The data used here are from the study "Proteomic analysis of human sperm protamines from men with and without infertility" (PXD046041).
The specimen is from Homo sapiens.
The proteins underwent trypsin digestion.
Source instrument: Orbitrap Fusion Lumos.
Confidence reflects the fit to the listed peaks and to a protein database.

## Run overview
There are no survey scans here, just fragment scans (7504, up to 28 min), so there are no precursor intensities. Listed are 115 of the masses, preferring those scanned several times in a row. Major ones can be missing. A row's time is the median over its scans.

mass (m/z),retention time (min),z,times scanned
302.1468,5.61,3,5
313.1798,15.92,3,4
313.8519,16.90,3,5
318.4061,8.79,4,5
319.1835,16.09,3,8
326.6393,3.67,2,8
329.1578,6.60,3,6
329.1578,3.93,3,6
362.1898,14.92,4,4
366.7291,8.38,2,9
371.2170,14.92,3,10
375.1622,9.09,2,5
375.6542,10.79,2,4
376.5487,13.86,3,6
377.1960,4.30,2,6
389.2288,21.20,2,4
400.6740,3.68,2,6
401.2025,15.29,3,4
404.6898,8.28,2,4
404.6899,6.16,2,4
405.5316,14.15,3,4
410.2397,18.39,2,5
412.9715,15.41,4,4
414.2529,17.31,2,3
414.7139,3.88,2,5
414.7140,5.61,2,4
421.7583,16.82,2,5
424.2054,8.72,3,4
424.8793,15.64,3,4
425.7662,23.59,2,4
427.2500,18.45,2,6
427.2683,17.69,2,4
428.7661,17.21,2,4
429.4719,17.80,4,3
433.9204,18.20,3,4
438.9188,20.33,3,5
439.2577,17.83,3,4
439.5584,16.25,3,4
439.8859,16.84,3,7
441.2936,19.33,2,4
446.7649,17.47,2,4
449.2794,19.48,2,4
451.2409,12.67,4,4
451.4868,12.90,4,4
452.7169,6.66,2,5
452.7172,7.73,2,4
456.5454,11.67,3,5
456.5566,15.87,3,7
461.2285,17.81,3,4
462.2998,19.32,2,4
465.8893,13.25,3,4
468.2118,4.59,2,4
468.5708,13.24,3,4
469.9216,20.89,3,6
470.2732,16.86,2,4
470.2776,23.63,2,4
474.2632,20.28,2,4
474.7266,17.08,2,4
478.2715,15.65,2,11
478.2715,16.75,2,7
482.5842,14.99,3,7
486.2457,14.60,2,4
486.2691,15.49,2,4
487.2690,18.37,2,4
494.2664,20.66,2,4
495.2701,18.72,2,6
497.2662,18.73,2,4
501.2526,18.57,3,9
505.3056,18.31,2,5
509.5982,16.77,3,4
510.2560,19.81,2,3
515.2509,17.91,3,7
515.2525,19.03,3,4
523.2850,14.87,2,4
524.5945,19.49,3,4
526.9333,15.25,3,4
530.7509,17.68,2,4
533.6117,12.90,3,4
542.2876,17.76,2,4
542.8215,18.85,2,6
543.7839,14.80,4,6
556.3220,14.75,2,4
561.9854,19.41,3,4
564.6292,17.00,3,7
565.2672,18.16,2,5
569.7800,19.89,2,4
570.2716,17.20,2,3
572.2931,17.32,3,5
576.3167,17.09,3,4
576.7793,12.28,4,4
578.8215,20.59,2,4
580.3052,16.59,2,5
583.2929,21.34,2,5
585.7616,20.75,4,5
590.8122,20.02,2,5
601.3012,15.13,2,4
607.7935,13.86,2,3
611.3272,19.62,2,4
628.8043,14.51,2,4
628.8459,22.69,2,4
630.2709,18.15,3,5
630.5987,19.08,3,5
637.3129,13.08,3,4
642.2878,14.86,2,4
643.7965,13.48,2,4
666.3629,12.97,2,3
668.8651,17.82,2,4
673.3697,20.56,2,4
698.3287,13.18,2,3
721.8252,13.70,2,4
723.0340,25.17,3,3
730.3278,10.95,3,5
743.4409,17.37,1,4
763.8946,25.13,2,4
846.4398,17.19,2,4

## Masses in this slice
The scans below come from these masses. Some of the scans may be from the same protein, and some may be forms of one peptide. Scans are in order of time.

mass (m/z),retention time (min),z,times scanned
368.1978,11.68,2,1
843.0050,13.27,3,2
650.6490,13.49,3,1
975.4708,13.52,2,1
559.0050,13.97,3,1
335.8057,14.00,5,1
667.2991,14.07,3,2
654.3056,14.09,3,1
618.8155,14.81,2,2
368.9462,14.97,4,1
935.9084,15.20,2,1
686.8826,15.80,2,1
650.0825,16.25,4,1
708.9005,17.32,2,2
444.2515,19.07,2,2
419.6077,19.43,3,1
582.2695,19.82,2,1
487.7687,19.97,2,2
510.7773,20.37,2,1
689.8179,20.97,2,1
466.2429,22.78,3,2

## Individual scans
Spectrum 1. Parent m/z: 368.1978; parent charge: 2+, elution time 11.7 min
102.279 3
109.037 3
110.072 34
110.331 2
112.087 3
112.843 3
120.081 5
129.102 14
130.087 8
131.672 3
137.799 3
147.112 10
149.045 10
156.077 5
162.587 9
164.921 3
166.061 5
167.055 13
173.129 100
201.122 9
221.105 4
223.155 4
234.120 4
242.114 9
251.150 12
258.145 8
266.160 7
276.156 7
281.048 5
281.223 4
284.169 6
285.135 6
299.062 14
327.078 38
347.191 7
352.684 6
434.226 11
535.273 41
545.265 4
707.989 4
Assignments: y1-H2O at 129.102; y1-NH3 at 130.087; y1 at 147.112; a2 at 173.129; b2 at 201.122; y2-H2O at 258.145; y2 at 276.156; y3 at 347.191; y4 at 434.226; y5 at 535.273
Best match: SLTSAEK (99%)
Source protein: A-kinase anchor protein 4 (AKAP4, Q5JQC9)

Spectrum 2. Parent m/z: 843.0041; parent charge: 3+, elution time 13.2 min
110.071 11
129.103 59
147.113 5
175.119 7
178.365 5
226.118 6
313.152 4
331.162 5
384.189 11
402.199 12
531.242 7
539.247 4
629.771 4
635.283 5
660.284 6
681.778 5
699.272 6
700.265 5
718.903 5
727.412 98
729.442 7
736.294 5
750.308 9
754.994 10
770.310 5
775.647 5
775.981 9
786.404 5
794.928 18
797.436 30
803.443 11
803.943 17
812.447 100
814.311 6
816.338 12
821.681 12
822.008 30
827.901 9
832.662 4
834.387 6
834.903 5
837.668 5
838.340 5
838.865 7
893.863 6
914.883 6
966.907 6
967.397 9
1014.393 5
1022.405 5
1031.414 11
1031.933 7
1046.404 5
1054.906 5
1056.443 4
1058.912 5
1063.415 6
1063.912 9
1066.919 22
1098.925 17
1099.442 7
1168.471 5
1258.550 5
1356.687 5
Assignments: Imm-H at 110.071; y1-H2O at 129.103; y1 at 147.113; b3-H2O at 313.152; b3 at 331.162; b4-H2O at 384.189; b4 at 402.199; b5 at 531.242; y5 at 539.247; y6-CH4SO at 635.283; b6 at 660.284; y6 at 699.272; b12²⁺ at 736.294; y7-CH4SO at 750.308; y7 at 814.311; b15²⁺ at 914.883; y17-CH4SO²⁺ at 1031.414; y17-NH3²⁺ at 1054.906; y9 at 1056.443; y17²⁺ at 1063.415; y17²⁺ 13C at 1063.912; y18²⁺ at 1098.925; y10-NH3 at 1168.471
Best match: SDKAEEQC(cam)QEHQ(deam)ELDC(cam)TSGM(ox)K (35%); else SDKAEEQC(cam)Q(deam)EHQELDC(cam)TSGM(ox)K (30%); else SDKAEEQ(deam)C(cam)QEHQELDC(cam)TSGM(ox)K (20%)
Source protein: A-kinase anchor protein 4 (AKAP4, Q5JQC9)

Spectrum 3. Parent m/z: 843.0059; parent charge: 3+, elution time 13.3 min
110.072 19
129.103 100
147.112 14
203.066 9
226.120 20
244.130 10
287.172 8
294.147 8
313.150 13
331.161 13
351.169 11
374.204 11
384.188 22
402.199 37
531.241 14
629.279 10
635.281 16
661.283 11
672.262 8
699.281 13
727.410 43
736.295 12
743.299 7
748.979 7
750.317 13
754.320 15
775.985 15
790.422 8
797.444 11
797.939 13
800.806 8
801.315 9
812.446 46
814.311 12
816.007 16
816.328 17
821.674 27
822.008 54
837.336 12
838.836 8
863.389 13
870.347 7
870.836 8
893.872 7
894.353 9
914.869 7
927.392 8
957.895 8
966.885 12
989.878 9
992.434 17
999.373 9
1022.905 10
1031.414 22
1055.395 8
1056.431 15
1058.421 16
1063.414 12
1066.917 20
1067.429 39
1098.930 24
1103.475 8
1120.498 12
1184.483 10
Assignments: Imm-H at 110.072; y1-H2O at 129.103; y1 at 147.112; b2 at 203.066; y3-CH4SO at 287.172; y2 at 294.147; b3-H2O at 313.150; b3 at 331.161; y3 at 351.169; a4 at 374.204; b4-H2O at 384.188; b4 at 402.199; b5 at 531.241; y11-CH4SO²⁺ at 629.279; y6-CH4SO at 635.281; y11²⁺ at 661.283; b11²⁺ at 672.262; y6 at 699.281; b12²⁺ at 736.295; b13²⁺ at 800.806; y7 at 814.311; parent-CH4SO³⁺ at 821.674; parent-CH4SO³⁺ 13C at 822.008; parent-NH3³⁺ at 837.336; y8-CH4SO at 863.389; y14²⁺ at 870.347; b15²⁺ at 914.869; y8 at 927.392; y16-H2O²⁺ at 989.878; y9-CH4SO at 992.434; y17-CH4SO²⁺ at 1031.414; y9 at 1056.431; y17²⁺ at 1063.414; y18²⁺ at 1098.930; y10-CH4SO at 1120.498; y10 at 1184.483
Best match: SDKAEEQC(cam)Q(deam)EHQELDC(cam)TSGM(ox)K (75%); else SDKAEEQ(deam)C(cam)QEHQELDC(cam)TSGM(ox)K (20%)
Source protein: A-kinase anchor protein 4 (AKAP4, Q5JQC9)

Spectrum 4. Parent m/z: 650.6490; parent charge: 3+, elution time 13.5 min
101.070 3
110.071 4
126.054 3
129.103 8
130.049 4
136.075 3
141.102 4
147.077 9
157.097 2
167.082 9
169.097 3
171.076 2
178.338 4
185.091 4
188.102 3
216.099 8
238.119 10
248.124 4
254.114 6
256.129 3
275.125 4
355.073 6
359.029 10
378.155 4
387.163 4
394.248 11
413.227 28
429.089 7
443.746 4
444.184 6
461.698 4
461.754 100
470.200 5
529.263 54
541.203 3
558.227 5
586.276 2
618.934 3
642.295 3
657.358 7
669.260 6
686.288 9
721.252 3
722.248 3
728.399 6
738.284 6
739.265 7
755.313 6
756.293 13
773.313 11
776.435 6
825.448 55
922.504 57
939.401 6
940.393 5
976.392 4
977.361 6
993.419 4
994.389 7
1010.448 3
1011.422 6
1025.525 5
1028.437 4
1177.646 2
Assignments: Imm-Q at 101.070; y1-NH3 at 130.049; int(AP-CO) at 141.102; y1 at 147.077; int(SP-CO) at 157.097; int(SP-H2O) at 167.082; int(AP) at 169.097; int(SP) at 185.091; a2 at 188.102; b2 at 216.099; int(PSA-H2O) at 238.119; y2 at 248.124; int(PSA) at 256.129; int(PPAK) at 394.248; y8²⁺ at 413.227; b4 at 444.184; y9²⁺ at 461.754; y5 at 529.263; b5-NH3 at 541.203; b5 at 558.227; y6 at 657.358; b6-NH3 at 669.260; b6 at 686.288; y7 at 728.399; b7-H2O at 755.313; b7-NH3 at 756.293; b7 at 773.313; y8 at 825.448; y9 at 922.504; b9-H2O at 939.401; b10-NH3 at 1011.422; b10 at 1028.437
Best match: NTNNNQSPSAPPAKPPSTQ (99%)
Source protein: A-kinase anchor protein 4 (AKAP4, Q5JQC9)

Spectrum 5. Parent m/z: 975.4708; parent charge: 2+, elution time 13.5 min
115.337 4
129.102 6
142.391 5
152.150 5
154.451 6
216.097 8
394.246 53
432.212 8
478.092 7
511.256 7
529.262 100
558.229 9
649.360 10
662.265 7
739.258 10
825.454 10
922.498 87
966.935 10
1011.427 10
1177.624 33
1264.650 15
Same neutral mass as scan 4, in a different charge state and at about the same time. The peaks in common include scan 4's b2, b5, y5, y8 and y9.
Assignments: b2 at 216.097; int(PPAK) at 394.246; y4 at 432.212; y5-H2O at 511.256; y5 at 529.262; b5 at 558.229; y8 at 825.454; y9 at 922.498; b10-NH3 at 1011.427; y12 at 1177.624; y13 at 1264.650
Best match: NTNNNQSPSAPPAKPPSTQ (90%)
Source protein: A-kinase anchor protein 4 (AKAP4, Q5JQC9)

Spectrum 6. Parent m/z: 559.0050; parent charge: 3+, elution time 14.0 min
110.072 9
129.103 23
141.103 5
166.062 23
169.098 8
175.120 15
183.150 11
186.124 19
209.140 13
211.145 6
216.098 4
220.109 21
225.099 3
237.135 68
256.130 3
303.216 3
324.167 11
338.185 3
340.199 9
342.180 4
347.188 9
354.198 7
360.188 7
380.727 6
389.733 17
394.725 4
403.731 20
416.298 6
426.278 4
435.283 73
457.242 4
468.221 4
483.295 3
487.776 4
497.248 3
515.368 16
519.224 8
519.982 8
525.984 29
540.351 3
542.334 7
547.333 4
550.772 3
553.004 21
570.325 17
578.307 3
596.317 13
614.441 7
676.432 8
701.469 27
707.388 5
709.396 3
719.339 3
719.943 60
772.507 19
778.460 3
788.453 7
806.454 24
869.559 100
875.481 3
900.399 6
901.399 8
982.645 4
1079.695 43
Assignments: Imm-H at 110.072; int(PA-CO) at 141.103; int(PA) at 169.098; y1 at 175.120; int(PI-CO) at 183.150; int(GK) at 186.124; a2 at 209.140; int(PI) at 211.145; int(HS) at 225.099; b2 at 237.135; int(PAS) at 256.130; y2 at 303.216; b3 at 324.167; b7-H2O²⁺ at 338.185; b7²⁺ at 347.188; int(SSGK) at 360.188; b8-H2O²⁺ at 394.725; b8²⁺ at 403.731; y3 at 416.298; y8-H2O²⁺ at 426.278; y8²⁺ at 435.283; b5 at 468.221; b10²⁺ at 487.776; y4 at 515.368; y15³⁺ at 525.984; y10²⁺ at 540.351; parent-H2O³⁺ at 553.004; b6-H2O at 578.307; b6 at 596.317; y5 at 614.441; y13²⁺ at 676.432; y6 at 701.469; y14²⁺ at 719.943; y7 at 772.507; a8 at 778.460; b8 at 806.454; y8 at 869.559; y9 at 982.645; y10 at 1079.695
Best match: VHSSGKPIPASVVLKR (99%)
Source protein: A-kinase anchor protein 4 (AKAP4, Q5JQC9)

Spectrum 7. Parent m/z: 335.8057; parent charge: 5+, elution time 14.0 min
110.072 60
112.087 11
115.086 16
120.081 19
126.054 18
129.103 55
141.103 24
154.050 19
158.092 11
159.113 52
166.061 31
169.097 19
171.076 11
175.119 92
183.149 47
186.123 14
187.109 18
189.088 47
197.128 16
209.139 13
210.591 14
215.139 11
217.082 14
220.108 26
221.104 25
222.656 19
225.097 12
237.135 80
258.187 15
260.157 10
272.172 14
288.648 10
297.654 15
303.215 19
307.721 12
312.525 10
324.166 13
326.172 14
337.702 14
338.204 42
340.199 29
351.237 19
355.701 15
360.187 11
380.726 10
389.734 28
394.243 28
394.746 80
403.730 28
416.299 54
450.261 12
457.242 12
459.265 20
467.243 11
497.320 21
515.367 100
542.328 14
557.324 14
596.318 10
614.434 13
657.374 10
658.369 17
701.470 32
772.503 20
The same neutral mass as scan 6, at another charge and at about the same time. Recurring here: that scan's b8²⁺, y1, y2, y3, y4, y5, y6 and y7.
Assignments: Imm-H at 110.072; Imm-R-NH3 at 112.087; y1-NH3 at 158.092; y1 at 175.119; a2 at 209.139; b2 at 237.135; y4²⁺ at 258.187; y2 at 303.215; y5²⁺ at 307.721; b3 at 324.166; y6²⁺ at 351.237; int(SSGK) at 360.187; b8²⁺ at 403.730; y3 at 416.299; y4 at 515.367; b6 at 596.318; y5 at 614.434; y6 at 701.470; y7 at 772.503
Best match: VHSSGKPIPASVVLKR (99%)
Source protein: A-kinase anchor protein 4 (AKAP4, Q5JQC9)

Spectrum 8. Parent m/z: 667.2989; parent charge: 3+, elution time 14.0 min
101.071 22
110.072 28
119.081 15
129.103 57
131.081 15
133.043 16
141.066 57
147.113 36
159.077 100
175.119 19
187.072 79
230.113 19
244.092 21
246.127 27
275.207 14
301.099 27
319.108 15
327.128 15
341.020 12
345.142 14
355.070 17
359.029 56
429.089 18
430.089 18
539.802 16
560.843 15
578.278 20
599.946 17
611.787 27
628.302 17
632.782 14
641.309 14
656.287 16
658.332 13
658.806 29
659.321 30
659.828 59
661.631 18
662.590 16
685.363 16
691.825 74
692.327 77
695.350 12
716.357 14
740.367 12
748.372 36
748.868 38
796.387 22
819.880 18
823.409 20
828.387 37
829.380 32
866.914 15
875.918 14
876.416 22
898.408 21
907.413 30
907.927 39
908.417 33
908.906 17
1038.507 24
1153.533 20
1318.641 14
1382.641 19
Assignments: Imm-Q at 101.071; y1-H2O at 129.103; Imm-C(cam) at 133.043; y1 at 147.113; a2 at 159.077; b2 at 187.072; b3 at 244.092; y2 at 275.207; int(GTC(cam)-H2O) at 301.099; int(GTC(cam)) at 319.108; b4-H2O at 327.128; b4 at 345.142; y10-NH3²⁺ at 632.782; y10²⁺ at 641.309; y11-CH4SO²⁺ at 659.828; parent-NH3³⁺ at 661.631; y11²⁺ at 691.825; y11²⁺ 13C at 692.327; y5 at 695.350; y12²⁺ at 748.372; y12²⁺ 13C at 748.868; y13-CH4SO²⁺ at 796.387; y13-NH3²⁺ at 819.880; y6 at 823.409; y13²⁺ at 828.387; y15-H2O²⁺ at 898.408; y15²⁺ at 907.413; y8 at 1038.507; y9 at 1153.533; y11-CH4SO at 1318.641; y11 at 1382.641
Best match: GEGTC(cam)ITQN(deam)SQQC(cam)M(ox)LKK (90%)
Source protein: Acrosomal protein SP-10 (ACRV1, P26436)

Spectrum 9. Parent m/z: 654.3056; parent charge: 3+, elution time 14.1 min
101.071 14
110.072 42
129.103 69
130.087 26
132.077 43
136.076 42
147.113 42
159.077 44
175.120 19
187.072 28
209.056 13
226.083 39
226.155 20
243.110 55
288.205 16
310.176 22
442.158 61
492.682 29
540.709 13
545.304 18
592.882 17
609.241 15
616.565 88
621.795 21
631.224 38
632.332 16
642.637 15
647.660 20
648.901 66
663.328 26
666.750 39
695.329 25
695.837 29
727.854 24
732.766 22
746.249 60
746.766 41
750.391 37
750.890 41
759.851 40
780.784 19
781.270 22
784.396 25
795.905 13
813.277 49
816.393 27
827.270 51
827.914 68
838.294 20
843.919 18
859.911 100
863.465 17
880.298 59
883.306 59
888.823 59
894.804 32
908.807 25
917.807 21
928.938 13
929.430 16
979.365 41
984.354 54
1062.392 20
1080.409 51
Assignments: Imm-Q at 101.071; y1 at 175.120; b2-NH3 at 226.083; b2 at 243.110; y10²⁺ at 621.795; y11-CH4SO²⁺ at 663.328; y11²⁺ at 695.329; y11²⁺ 13C at 695.837; y12-CH4SO²⁺ at 727.854; y12²⁺ at 759.851; y13-CH4SO²⁺ at 784.396; y13²⁺ at 816.393; y14-CH4SO²⁺ at 827.914; y14²⁺ at 859.911
Best match: NQSLEFSTM(ox)KAEM(ox)KER (90%)
Source protein: A-kinase anchor protein 4 (AKAP4, Q5JQC9)

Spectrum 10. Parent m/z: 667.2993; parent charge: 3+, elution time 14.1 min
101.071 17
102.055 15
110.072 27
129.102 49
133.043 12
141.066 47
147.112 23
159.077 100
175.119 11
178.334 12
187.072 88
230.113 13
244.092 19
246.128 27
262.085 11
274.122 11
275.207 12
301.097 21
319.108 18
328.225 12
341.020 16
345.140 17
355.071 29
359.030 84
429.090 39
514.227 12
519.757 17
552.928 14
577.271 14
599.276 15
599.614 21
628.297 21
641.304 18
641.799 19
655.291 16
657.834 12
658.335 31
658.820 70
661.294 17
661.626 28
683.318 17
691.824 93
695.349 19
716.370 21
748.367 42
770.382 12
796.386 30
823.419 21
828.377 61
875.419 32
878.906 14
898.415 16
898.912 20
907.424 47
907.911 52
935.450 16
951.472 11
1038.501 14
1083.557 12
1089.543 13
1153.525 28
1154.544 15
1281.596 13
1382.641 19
Same precursor as scan 8 and at about the same time. The peaks in common include scan 8's y8, y9, y10²⁺, y11, y11²⁺, y12²⁺, y13²⁺ and y15²⁺.
Assignments: Imm-Q at 101.071; Imm-E at 102.055; y1-H2O at 129.102; Imm-C(cam) at 133.043; y1 at 147.112; a2 at 159.077; b2 at 187.072; int(TQ) at 230.113; b3 at 244.092; int(C(cam)I-CO) at 246.128; int(TC(cam)) at 262.085; int(C(cam)I) at 274.122; y2 at 275.207; int(GTC(cam)-H2O) at 301.097; int(GTC(cam)) at 319.108; b4 at 345.140; y8²⁺ at 519.757; y9²⁺ at 577.271; y10²⁺ at 641.304; parent-H2O³⁺ at 661.294; parent-NH3³⁺ at 661.626; y11-NH3²⁺ at 683.318; y11²⁺ at 691.824; y5 at 695.349; y12-CH4SO²⁺ at 716.370; y12²⁺ at 748.367; y13-CH4SO²⁺ at 796.386; y6 at 823.419; y13²⁺ at 828.377; y15-CH4SO²⁺ at 875.419; y14²⁺ at 878.906; y15-H2O²⁺ at 898.415; y15-NH3²⁺ at 898.912; y15²⁺ at 907.424; y7 at 951.472; y8 at 1038.501; y9-CH4SO at 1089.543; y9 at 1153.525; y10 at 1281.596; y11 at 1382.641
Best match: GEGTC(cam)ITQN(deam)SQQC(cam)M(ox)LKK (98%)
Source protein: Acrosomal protein SP-10 (ACRV1, P26436)

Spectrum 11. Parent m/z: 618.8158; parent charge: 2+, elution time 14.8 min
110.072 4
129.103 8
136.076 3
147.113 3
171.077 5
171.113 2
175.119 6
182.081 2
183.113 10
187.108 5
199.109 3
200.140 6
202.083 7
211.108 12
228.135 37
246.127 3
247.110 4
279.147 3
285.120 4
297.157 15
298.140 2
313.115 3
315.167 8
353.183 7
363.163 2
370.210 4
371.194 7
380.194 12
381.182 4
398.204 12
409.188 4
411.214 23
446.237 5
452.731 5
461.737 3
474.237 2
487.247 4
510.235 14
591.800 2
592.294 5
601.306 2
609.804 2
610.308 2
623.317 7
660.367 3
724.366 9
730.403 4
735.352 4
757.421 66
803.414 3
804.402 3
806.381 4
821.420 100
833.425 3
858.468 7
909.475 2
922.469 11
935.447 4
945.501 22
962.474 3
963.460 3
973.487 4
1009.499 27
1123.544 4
Assignments: int(TP-CO) at 171.113; y1 at 175.119; int(TP) at 199.109; a2 at 200.140; int(NS) at 202.083; b2-NH3 at 211.108; b2 at 228.135; b3-H2O at 297.157; b3-NH3 at 298.140; b3 at 315.167; b4-H2O at 398.204; y3 at 409.188; y7²⁺ at 411.214; y4-CH4SO at 446.237; y8-H2O²⁺ at 452.731; y8²⁺ at 461.737; y4 at 510.235; parent-NH3²⁺ at 610.308; y5 at 623.317; y6-CH4SO at 660.367; y6 at 724.366; y7-CH4SO at 757.421; y7-H2O at 803.414; y7 at 821.420; y8-CH4SO at 858.468; y8 at 922.469; y9-CH4SO at 945.501; y9 at 1009.499; y10 at 1123.544
Best match: LNSTPTITSM(ox)R (99%)
Source protein: Cilia- and flagella-associated protein 276 (CFAP276, Q5T5A4)

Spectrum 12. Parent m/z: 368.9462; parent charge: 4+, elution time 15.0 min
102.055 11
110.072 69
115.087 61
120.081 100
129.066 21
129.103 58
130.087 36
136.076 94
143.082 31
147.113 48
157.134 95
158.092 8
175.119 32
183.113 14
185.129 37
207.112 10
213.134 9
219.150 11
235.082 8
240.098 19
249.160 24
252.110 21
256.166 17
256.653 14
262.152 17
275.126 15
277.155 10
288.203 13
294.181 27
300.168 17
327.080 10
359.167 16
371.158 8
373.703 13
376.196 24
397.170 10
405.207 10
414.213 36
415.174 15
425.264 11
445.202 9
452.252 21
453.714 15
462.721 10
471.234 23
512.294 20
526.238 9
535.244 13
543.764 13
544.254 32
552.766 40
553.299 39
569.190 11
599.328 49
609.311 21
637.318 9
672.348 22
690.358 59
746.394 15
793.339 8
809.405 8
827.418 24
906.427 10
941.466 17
Assignments: Imm-H at 110.072; int(AA-CO) at 115.087; Imm-F at 120.081; y1-H2O at 129.103; y1-NH3 at 130.087; Imm-Y at 136.076; int(AA) at 143.082; y1 at 147.113; a2 at 157.134; b2 at 185.129; int(NH) at 252.110; b3 at 256.166; int(HH) at 275.126; y5²⁺ at 277.155; y2 at 294.181; y7-H2O²⁺ at 405.207; y7²⁺ at 414.213; int(YNH) at 415.174; y4 at 452.252; y8-NH3²⁺ at 462.721; y8²⁺ at 471.234; y9-H2O²⁺ at 543.764; y9-NH3²⁺ at 544.254; y9²⁺ at 552.766; y5 at 553.299; y10²⁺ at 609.311; y6-H2O at 672.348; y6 at 690.358; y7-H2O at 809.405; y7 at 827.418; y8 at 941.466
Best match: LAALYNHHTGTFK (99%)
Source protein: Cilia- and flagella-associated protein 276 (CFAP276, Q5T5A4)

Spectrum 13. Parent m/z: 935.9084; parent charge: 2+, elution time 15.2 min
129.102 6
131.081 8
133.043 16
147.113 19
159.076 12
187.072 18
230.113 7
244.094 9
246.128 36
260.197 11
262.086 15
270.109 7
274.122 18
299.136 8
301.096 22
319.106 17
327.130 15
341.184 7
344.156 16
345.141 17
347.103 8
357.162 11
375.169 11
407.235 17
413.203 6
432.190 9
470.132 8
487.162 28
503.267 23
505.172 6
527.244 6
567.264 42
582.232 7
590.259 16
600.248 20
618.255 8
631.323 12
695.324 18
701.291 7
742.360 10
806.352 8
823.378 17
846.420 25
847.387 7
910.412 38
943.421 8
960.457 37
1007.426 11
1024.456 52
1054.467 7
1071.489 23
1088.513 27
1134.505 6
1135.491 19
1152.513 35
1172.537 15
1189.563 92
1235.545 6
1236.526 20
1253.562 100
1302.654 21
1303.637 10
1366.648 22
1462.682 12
Against scan 8, this peptide measures about 129.07 Da lighter. The peaks in common include that scan's b2, b3, b4 and y1. Moved by the same mass: scan 8's y9 to 1024.456 (y8 here), y11 to 1253.562 (y10 here).
Assignments: y1-H2O at 129.102; Imm-C(cam) at 133.043; y1 at 147.113; a2 at 159.076; b2 at 187.072; int(TQ) at 230.113; b3 at 244.094; int(C(cam)I-CO) at 246.128; y2 at 260.197; int(TC(cam)) at 262.086; int(C(cam)I) at 274.122; int(GTC(cam)-H2O) at 301.096; int(GTC(cam)) at 319.106; b4-H2O at 327.130; int(TQN) at 344.156; b4 at 345.141; int(TC(cam)I-H2O) at 357.162; int(TC(cam)I) at 375.169; y3 at 407.235; int(GTC(cam)I) at 432.190; b5-H2O at 487.162; y4-CH4SO at 503.267; b5 at 505.172; y4 at 567.264; a6 at 590.259; b6-H2O at 600.248; b6 at 618.255; y5-CH4SO at 631.323; y5 at 695.324; b7-H2O at 701.291; y6-NH3 at 806.352; y6 at 823.378; y7-CH4SO at 846.420; y7 at 910.412; y8-CH4SO at 960.457; y8-NH3 at 1007.426; y8 at 1024.456; y9-CH4SO at 1088.513; y9-H2O at 1134.505; y9-NH3 at 1135.491; y9 at 1152.513; y10-CH4SO at 1189.563; y10-H2O at 1235.545; y10-NH3 at 1236.526; y10 at 1253.562; y11-CH4SO at 1302.654; y11 at 1366.648; y12-CH4SO at 1462.682
Best match: GEGTC(cam)ITQNSQQC(cam)M(ox)LK (99%)
Source protein: Acrosomal protein SP-10 (ACRV1, P26436)

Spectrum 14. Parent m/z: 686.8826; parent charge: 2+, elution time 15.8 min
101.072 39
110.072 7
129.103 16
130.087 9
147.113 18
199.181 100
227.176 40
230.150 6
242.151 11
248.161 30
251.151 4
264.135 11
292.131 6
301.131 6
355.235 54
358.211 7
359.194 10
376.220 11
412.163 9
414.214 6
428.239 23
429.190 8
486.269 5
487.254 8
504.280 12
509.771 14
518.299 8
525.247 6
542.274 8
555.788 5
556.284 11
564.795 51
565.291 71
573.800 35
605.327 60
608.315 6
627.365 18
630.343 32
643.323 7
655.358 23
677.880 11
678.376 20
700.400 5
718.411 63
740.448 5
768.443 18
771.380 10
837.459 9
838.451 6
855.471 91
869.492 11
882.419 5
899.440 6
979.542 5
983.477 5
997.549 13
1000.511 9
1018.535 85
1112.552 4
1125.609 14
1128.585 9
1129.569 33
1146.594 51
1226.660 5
Assignments: Imm-Q at 101.072; Imm-H at 110.072; y1-H2O at 129.103; y1-NH3 at 130.087; y1 at 147.113; a2 at 199.181; b2 at 227.176; y2-H2O at 230.150; int(IQ) at 242.151; y2 at 248.161; int(HL) at 251.151; int(QY-CO) at 264.135; int(QY) at 292.131; int(YH) at 301.131; b3 at 355.235; y3-H2O at 358.211; y3-NH3 at 359.194; y3 at 376.220; int(YHL) at 414.214; y7²⁺ at 428.239; int(QYH) at 429.190; y4-H2O at 486.269; y4-NH3 at 487.254; y4 at 504.280; y8²⁺ at 509.771; b4 at 518.299; int(IQYH) at 542.274; y9-H2O²⁺ at 564.795; y9-NH3²⁺ at 565.291; y9²⁺ at 573.800; y5 at 605.327; a5 at 627.365; y10²⁺ at 630.343; b5 at 655.358; parent-H2O²⁺ at 677.880; parent-NH3²⁺ at 678.376; y6-H2O at 700.400; y6 at 718.411; a6 at 740.448; b6 at 768.443; y7-H2O at 837.459; y7-NH3 at 838.451; y7 at 855.471; b7 at 869.492; b8-H2O at 979.542; b8 at 997.549; y8 at 1018.535; b9 at 1125.609; y9-H2O at 1128.585; y9-NH3 at 1129.569; y9 at 1146.594; b10 at 1226.660
Best match: LIQYHLTQQTK (99%)
Source protein: A-kinase anchor protein 4 (AKAP4, Q5JQC9)

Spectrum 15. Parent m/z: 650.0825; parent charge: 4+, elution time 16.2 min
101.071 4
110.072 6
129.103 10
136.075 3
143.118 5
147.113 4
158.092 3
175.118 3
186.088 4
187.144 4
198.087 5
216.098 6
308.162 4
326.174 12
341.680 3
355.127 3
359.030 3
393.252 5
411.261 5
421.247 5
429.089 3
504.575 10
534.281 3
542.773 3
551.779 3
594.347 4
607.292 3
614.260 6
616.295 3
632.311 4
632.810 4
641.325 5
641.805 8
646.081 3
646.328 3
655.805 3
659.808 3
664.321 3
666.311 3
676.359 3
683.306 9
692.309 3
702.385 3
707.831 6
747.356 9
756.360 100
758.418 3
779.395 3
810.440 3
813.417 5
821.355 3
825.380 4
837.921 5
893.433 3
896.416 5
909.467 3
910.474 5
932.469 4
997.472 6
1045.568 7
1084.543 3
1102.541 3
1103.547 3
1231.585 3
Assignments: Imm-Q at 101.071; Imm-H at 110.072; Imm-Y at 136.075; y1-NH3 at 158.092; y1 at 175.118; b6²⁺ at 341.680; b10²⁺ at 534.281; y12-H2O²⁺ at 607.292; y12²⁺ at 616.295; y13²⁺ at 659.808; b23³⁺ at 779.395; y8 at 825.380; y17²⁺ at 837.921; y18-NH3²⁺ at 893.433; y9 at 896.416; y10 at 997.472; y12 at 1231.585
Best match: KESIHSIQGSIVSPHTAATNGGYSR (90%)
Source protein: Cilia- and flagella-associated protein 276 (CFAP276, Q5T5A4)

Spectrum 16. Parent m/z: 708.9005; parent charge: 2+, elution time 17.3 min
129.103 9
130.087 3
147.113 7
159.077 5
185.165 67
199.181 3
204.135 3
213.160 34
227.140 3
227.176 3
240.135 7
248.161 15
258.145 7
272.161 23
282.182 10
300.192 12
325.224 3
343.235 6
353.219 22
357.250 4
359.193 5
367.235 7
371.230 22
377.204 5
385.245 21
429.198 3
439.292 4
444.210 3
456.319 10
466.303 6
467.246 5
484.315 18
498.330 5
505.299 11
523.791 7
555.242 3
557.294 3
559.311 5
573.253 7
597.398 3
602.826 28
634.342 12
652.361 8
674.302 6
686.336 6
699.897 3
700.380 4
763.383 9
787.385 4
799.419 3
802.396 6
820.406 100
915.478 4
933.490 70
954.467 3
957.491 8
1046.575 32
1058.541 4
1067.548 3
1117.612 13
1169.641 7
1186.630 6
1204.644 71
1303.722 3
Assignments: y1-H2O at 129.103; y1-NH3 at 130.087; y1 at 147.113; int(SA) at 159.077; a2 at 185.165; int(LI-CO) at 199.181; b2 at 213.160; int(LI) at 227.176; int(EK-H2O) at 240.135; y2 at 248.161; int(EK) at 258.145; int(SAL) at 272.161; b3-H2O at 282.182; b3 at 300.192; a4 at 343.235; b4-H2O at 353.219; y3-H2O at 359.193; b4 at 371.230; y3 at 377.204; int(SALI) at 385.245; int(IGEE) at 429.198; int(GEEK) at 444.210; a5 at 456.319; b5-H2O at 466.303; y8²⁺ at 467.246; b5 at 484.315; y4 at 505.299; y9²⁺ at 523.791; y10²⁺ at 559.311; b6 at 597.398; y11²⁺ at 602.826; y5 at 634.342; y12²⁺ at 652.361; parent-H2O²⁺ at 699.897; y6 at 763.383; y7-H2O at 802.396; y7 at 820.406; y8-H2O at 915.478; y8 at 933.490; y9 at 1046.575; y10 at 1117.612; b11 at 1169.641; y11-H2O at 1186.630; y11 at 1204.644; y12 at 1303.722
Best match: LVSALIGEEKETK (99%)
Source protein: A-kinase anchor protein 4 (AKAP4, Q5JQC9)

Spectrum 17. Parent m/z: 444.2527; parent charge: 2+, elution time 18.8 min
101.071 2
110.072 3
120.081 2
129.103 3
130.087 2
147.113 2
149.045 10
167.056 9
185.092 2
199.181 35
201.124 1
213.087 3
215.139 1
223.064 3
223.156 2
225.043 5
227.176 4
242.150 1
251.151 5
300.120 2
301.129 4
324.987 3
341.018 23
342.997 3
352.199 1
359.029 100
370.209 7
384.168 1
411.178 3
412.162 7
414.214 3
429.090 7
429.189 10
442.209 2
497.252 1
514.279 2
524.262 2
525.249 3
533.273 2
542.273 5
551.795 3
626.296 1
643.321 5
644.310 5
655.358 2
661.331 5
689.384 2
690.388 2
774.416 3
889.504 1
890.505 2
Relative to scan 14, this peptide measures about 485.26 Da lighter. Recurring here: scan 14's b2 and b5. Shifted by that mass: scan 14's y7 to 370.209 (y3 here), y8 to 533.273 (y4 here), y9 to 661.331 (y5 here).
Assignments: Imm-Q at 101.071; Imm-H at 110.072; a2 at 199.181; y2-H2O at 215.139; b2 at 227.176; y3-H2O at 352.199; y3 at 370.209; int(YHL) at 414.214; int(QYH) at 429.189; y4 at 533.273; int(IQYH) at 542.273; y5-H2O at 643.321; y5-NH3 at 644.310; b5 at 655.358; y5 at 661.331; y6 at 774.416
Best match: LIQYHLT (90%)
Source protein: A-kinase anchor protein 4 (AKAP4, Q5JQC9)

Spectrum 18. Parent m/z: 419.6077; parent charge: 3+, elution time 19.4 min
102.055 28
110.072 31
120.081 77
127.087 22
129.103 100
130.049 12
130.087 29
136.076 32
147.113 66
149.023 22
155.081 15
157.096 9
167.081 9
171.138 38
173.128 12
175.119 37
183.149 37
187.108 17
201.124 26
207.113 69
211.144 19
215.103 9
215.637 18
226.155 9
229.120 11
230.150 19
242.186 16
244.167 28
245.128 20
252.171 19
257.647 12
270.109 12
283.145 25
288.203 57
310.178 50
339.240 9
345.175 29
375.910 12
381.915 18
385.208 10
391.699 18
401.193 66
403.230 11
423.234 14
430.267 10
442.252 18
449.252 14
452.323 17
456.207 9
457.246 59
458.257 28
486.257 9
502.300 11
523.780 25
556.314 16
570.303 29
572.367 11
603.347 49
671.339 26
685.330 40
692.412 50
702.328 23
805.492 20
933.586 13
Assignments: Imm-H at 110.072; y1-H2O at 129.103; y1-NH3 at 130.087; y1 at 147.113; a2 at 183.149; b2 at 211.144; y2-H2O at 226.155; y2 at 244.167; y10³⁺ at 381.915; b4 at 452.323; y10²⁺ at 572.367; y6 at 692.412; y7 at 805.492; y8 at 933.586
Best match: LPLKLPTLHPK (99%)
Source protein: Protein SPMIP1 (SPMIP1, A0A1B0GUX0)

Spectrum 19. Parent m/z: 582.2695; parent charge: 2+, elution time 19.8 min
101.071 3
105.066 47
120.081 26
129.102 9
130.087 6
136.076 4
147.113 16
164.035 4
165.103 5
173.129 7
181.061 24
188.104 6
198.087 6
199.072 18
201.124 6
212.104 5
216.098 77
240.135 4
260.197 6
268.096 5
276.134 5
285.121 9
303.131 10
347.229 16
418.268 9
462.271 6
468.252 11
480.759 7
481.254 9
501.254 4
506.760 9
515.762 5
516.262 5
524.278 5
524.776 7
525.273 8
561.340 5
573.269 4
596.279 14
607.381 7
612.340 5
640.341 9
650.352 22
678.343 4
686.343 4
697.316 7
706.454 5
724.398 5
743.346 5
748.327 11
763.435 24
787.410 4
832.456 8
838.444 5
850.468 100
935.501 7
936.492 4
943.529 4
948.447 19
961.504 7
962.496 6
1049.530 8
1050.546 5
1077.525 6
Assignments: Imm-Q at 101.071; y1-H2O at 129.102; y1-NH3 at 130.087; Imm-Y at 136.076; y1 at 147.113; int(SL-CO) at 173.129; a2 at 188.104; b2-H2O at 198.087; b2-NH3 at 199.072; int(SL) at 201.124; b2 at 216.098; y2 at 260.197; b3-H2O at 285.121; b3 at 303.131; y3 at 347.229; y4 at 418.268; parent-H2O²⁺ at 573.269; y6-H3PO4 at 650.352; y6 at 748.327; y7-H3PO4 at 763.435; y8-H3PO4 at 850.468; y8 at 948.447
Best match: SQSLS(ph)YASLK (99%)
Source protein: A-kinase anchor protein 4 (AKAP4, Q5JQC9)

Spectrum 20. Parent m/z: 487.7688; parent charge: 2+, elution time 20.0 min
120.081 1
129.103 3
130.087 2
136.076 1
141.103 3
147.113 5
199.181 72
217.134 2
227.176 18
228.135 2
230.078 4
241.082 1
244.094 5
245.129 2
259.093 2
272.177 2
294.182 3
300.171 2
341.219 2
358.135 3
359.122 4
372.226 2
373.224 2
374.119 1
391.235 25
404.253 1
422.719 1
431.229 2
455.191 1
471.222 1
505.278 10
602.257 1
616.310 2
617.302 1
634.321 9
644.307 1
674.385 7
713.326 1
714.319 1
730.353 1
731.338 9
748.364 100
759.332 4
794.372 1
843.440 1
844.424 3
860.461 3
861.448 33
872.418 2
Assignments: Imm-F at 120.081; y1-H2O at 129.103; y1-NH3 at 130.087; y1 at 147.113; a2 at 199.181; int(PF-CO) at 217.134; b2 at 227.176; int(LN) at 228.135; int(NE) at 244.094; int(PF) at 245.129; y2 at 294.182; b3 at 341.219; int(NEN) at 358.135; y3-H2O at 373.224; y3 at 391.235; y7-NH3²⁺ at 422.719; y7²⁺ at 431.229; int(NENP) at 455.191; int(LNEN) at 471.222; y4 at 505.278; y5-H2O at 616.310; y5 at 634.321; y6-H2O at 730.353; y6-NH3 at 731.338; y6 at 748.364; y7-H2O at 843.440; y7-NH3 at 844.424; y7 at 861.448
Best match: LLNENPFK (99%)
Source protein: A-kinase anchor protein 4 (AKAP4, Q5JQC9)

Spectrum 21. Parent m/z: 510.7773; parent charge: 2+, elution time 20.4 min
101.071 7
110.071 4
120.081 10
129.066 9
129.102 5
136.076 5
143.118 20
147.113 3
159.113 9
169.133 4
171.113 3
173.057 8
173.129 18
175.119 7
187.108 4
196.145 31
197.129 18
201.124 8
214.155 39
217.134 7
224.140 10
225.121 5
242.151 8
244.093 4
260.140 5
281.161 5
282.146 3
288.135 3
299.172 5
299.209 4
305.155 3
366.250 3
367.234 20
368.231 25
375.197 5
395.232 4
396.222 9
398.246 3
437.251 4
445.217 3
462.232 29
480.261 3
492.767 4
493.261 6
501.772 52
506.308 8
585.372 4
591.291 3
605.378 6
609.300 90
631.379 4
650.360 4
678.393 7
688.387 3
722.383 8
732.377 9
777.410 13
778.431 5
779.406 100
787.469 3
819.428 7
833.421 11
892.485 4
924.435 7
Assignments: a1 at 101.071; Imm-F at 120.081; int(IG-CO) at 143.118; int(IG) at 171.113; a2 at 214.155; b2-H2O at 224.140; b2-NH3 at 225.121; b2 at 242.151; b3-H2O at 281.161; b3-NH3 at 282.146; b3 at 299.172; y5²⁺ at 305.155; y3 at 375.197; b4-NH3 at 395.232; b8²⁺ at 437.251; y4 at 462.232; parent-H2O²⁺ at 501.772; y5-H2O at 591.291; y5 at 609.300; y6 at 722.383; y7 at 779.406; y8 at 892.485
Best match: QIGIFSARE (99%)
Source protein: CD177 antigen (CD177, Q8N6Q3)

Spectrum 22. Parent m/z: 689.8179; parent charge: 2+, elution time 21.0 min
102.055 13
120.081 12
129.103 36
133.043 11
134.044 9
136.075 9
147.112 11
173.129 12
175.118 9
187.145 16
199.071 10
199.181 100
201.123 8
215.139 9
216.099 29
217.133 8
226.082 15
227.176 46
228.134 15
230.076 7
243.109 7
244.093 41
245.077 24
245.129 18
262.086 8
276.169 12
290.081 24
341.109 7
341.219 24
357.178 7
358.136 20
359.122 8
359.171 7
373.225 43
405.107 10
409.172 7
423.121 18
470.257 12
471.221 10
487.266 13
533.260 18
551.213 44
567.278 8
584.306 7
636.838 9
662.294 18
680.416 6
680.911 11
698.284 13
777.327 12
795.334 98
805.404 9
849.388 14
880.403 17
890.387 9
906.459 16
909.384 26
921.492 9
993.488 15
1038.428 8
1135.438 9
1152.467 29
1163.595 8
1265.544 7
Relative to scan 20, the neutral mass is about 404.10 Da heavier. Recurring here: that scan's b2 and b3. Moved by the same mass: that scan's y1 to 551.213 (y4 here), y2 to 698.284 (y5 here), y3 to 795.334 (y6 here), y4 to 909.384 (y7 here), y5 to 1038.428 (y8 here).
Assignments: Imm-E at 102.055; Imm-F at 120.081; Imm-C(cam) at 133.043; y1 at 134.044; a2 at 199.181; int(NE-CO) at 216.099; int(PF-CO) at 217.133; int(NE-H2O) at 226.082; b2 at 227.176; int(LN) at 228.134; int(NE) at 244.093; y2-H2O at 245.077; int(PF) at 245.129; int(C(cam)E-CO) at 262.086; int(FK) at 276.169; int(C(cam)E) at 290.081; b3 at 341.219; int(LNE) at 357.178; int(NEN) at 358.136; int(NPF) at 359.171; int(PFK) at 373.225; y3-H2O at 405.107; y3 at 423.121; b4 at 470.257; int(LNEN) at 471.221; int(NPFK) at 487.266; int(PFKC(cam)) at 533.260; y4 at 551.213; b5-NH3 at 567.278; b5 at 584.306; int(PFKC(cam)E) at 662.294; y5 at 698.284; y6-H2O at 777.327; y6 at 795.334; y7 at 909.384; y8 at 1038.428; y9-NH3 at 1135.438; y9 at 1152.467; y10 at 1265.544
Best match: LLNENPFKC(cam)ED (99%)
Source protein: A-kinase anchor protein 4 (AKAP4, Q5JQC9)

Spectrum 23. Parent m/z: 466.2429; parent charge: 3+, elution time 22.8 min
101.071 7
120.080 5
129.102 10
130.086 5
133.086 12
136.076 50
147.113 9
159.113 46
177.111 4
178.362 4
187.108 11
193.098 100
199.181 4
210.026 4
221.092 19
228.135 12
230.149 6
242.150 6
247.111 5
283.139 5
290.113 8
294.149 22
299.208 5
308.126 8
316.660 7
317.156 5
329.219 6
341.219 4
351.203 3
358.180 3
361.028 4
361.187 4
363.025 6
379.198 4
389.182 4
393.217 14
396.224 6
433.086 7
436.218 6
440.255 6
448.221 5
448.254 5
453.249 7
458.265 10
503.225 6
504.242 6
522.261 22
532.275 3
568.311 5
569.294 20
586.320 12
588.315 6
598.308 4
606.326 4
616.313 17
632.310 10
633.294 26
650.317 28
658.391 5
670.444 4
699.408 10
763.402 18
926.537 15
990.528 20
Assignments: Imm-Q at 101.071; y1-H2O at 129.102; y1-NH3 at 130.086; Imm-Y at 136.076; y1 at 147.113; int(SV-CO) at 159.113; int(SV) at 187.108; a2 at 193.098; b2 at 221.092; int(GGL) at 228.135; y2-CH4SO at 230.149; int(LQ) at 242.150; int(VM(ox)) at 247.111; b3-H2O at 290.113; y2 at 294.149; b3 at 308.126; y5-H2O²⁺ at 316.660; y3-CH4SO at 329.219; int(GGLL) at 341.219; b4-H2O at 389.182; y3 at 393.217; y4-CH4SO at 458.265; b6-H2O at 503.225; y4-H2O at 504.242; y4 at 522.261; y5-CH4SO at 586.320; b7-H2O at 616.313; y5-H2O at 632.310; y5-NH3 at 633.294; y5 at 650.317; y6-CH4SO at 699.408; y6 at 763.402; y9-CH4SO at 926.537; y9 at 990.528
Best match: GYSVGGLLQEVM(ox)K (99%)
Source protein: A-kinase anchor protein 4 (AKAP4, Q5JQC9)

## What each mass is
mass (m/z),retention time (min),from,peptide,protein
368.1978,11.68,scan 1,SLTSAEK,AKAP4
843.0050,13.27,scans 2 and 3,SDKAEEQC(cam)Q(deam)EHQELDC(cam)TSGM(ox)K (site uncertain),AKAP4
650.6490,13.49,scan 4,NTNNNQSPSAPPAKPPSTQ,AKAP4
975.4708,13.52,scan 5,NTNNNQSPSAPPAKPPSTQ,AKAP4
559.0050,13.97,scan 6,VHSSGKPIPASVVLKR,AKAP4
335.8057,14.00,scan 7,VHSSGKPIPASVVLKR,AKAP4
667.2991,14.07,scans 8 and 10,GEGTC(cam)ITQN(deam)SQQC(cam)M(ox)LKK,ACRV1
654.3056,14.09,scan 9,NQSLEFSTM(ox)KAEM(ox)KER,AKAP4
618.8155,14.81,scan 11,LNSTPTITSM(ox)R,CFAP276
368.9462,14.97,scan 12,LAALYNHHTGTFK,CFAP276
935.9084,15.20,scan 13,GEGTC(cam)ITQNSQQC(cam)M(ox)LK,ACRV1
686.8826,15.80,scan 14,LIQYHLTQQTK,AKAP4
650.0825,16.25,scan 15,KESIHSIQGSIVSPHTAATNGGYSR,CFAP276
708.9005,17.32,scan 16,LVSALIGEEKETK,AKAP4
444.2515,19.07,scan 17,LIQYHLT,AKAP4
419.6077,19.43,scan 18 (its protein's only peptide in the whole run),LPLKLPTLHPK,SPMIP1 (rests on one peptide)
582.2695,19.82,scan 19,SQSLS(ph)YASLK,AKAP4
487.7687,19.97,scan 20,LLNENPFK,AKAP4
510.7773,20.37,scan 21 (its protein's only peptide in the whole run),QIGIFSARE,CD177 (rests on one peptide)
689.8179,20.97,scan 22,LLNENPFKC(cam)ED,AKAP4
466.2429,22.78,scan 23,GYSVGGLLQEVM(ox)K,AKAP4

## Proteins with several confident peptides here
- Scans 1, 2, 3, 4, 5, 6, 7, 9, 14, 16, 17, 19, 20, 22 and 23: 12 peptides of A-kinase anchor protein 4 (AKAP4, Q5JQC9). These scans cover residues 184-202, 354-369, 430-452, 462-477, 489-495, 551-561, 637-647, 670-690 and 815-827 of its 854 residues.
- Scans 8, 10 and 13: 2 peptides of Acrosomal protein SP-10 (ACRV1, P26436). These scans cover residues 205-221 of its 265 residues.
- Scans 11, 12 and 15: 3 peptides of Cilia- and flagella-associated protein 276 (CFAP276, Q5T5A4). These scans cover residues 47-57, 76-88 and 136-160 of its 169 residues.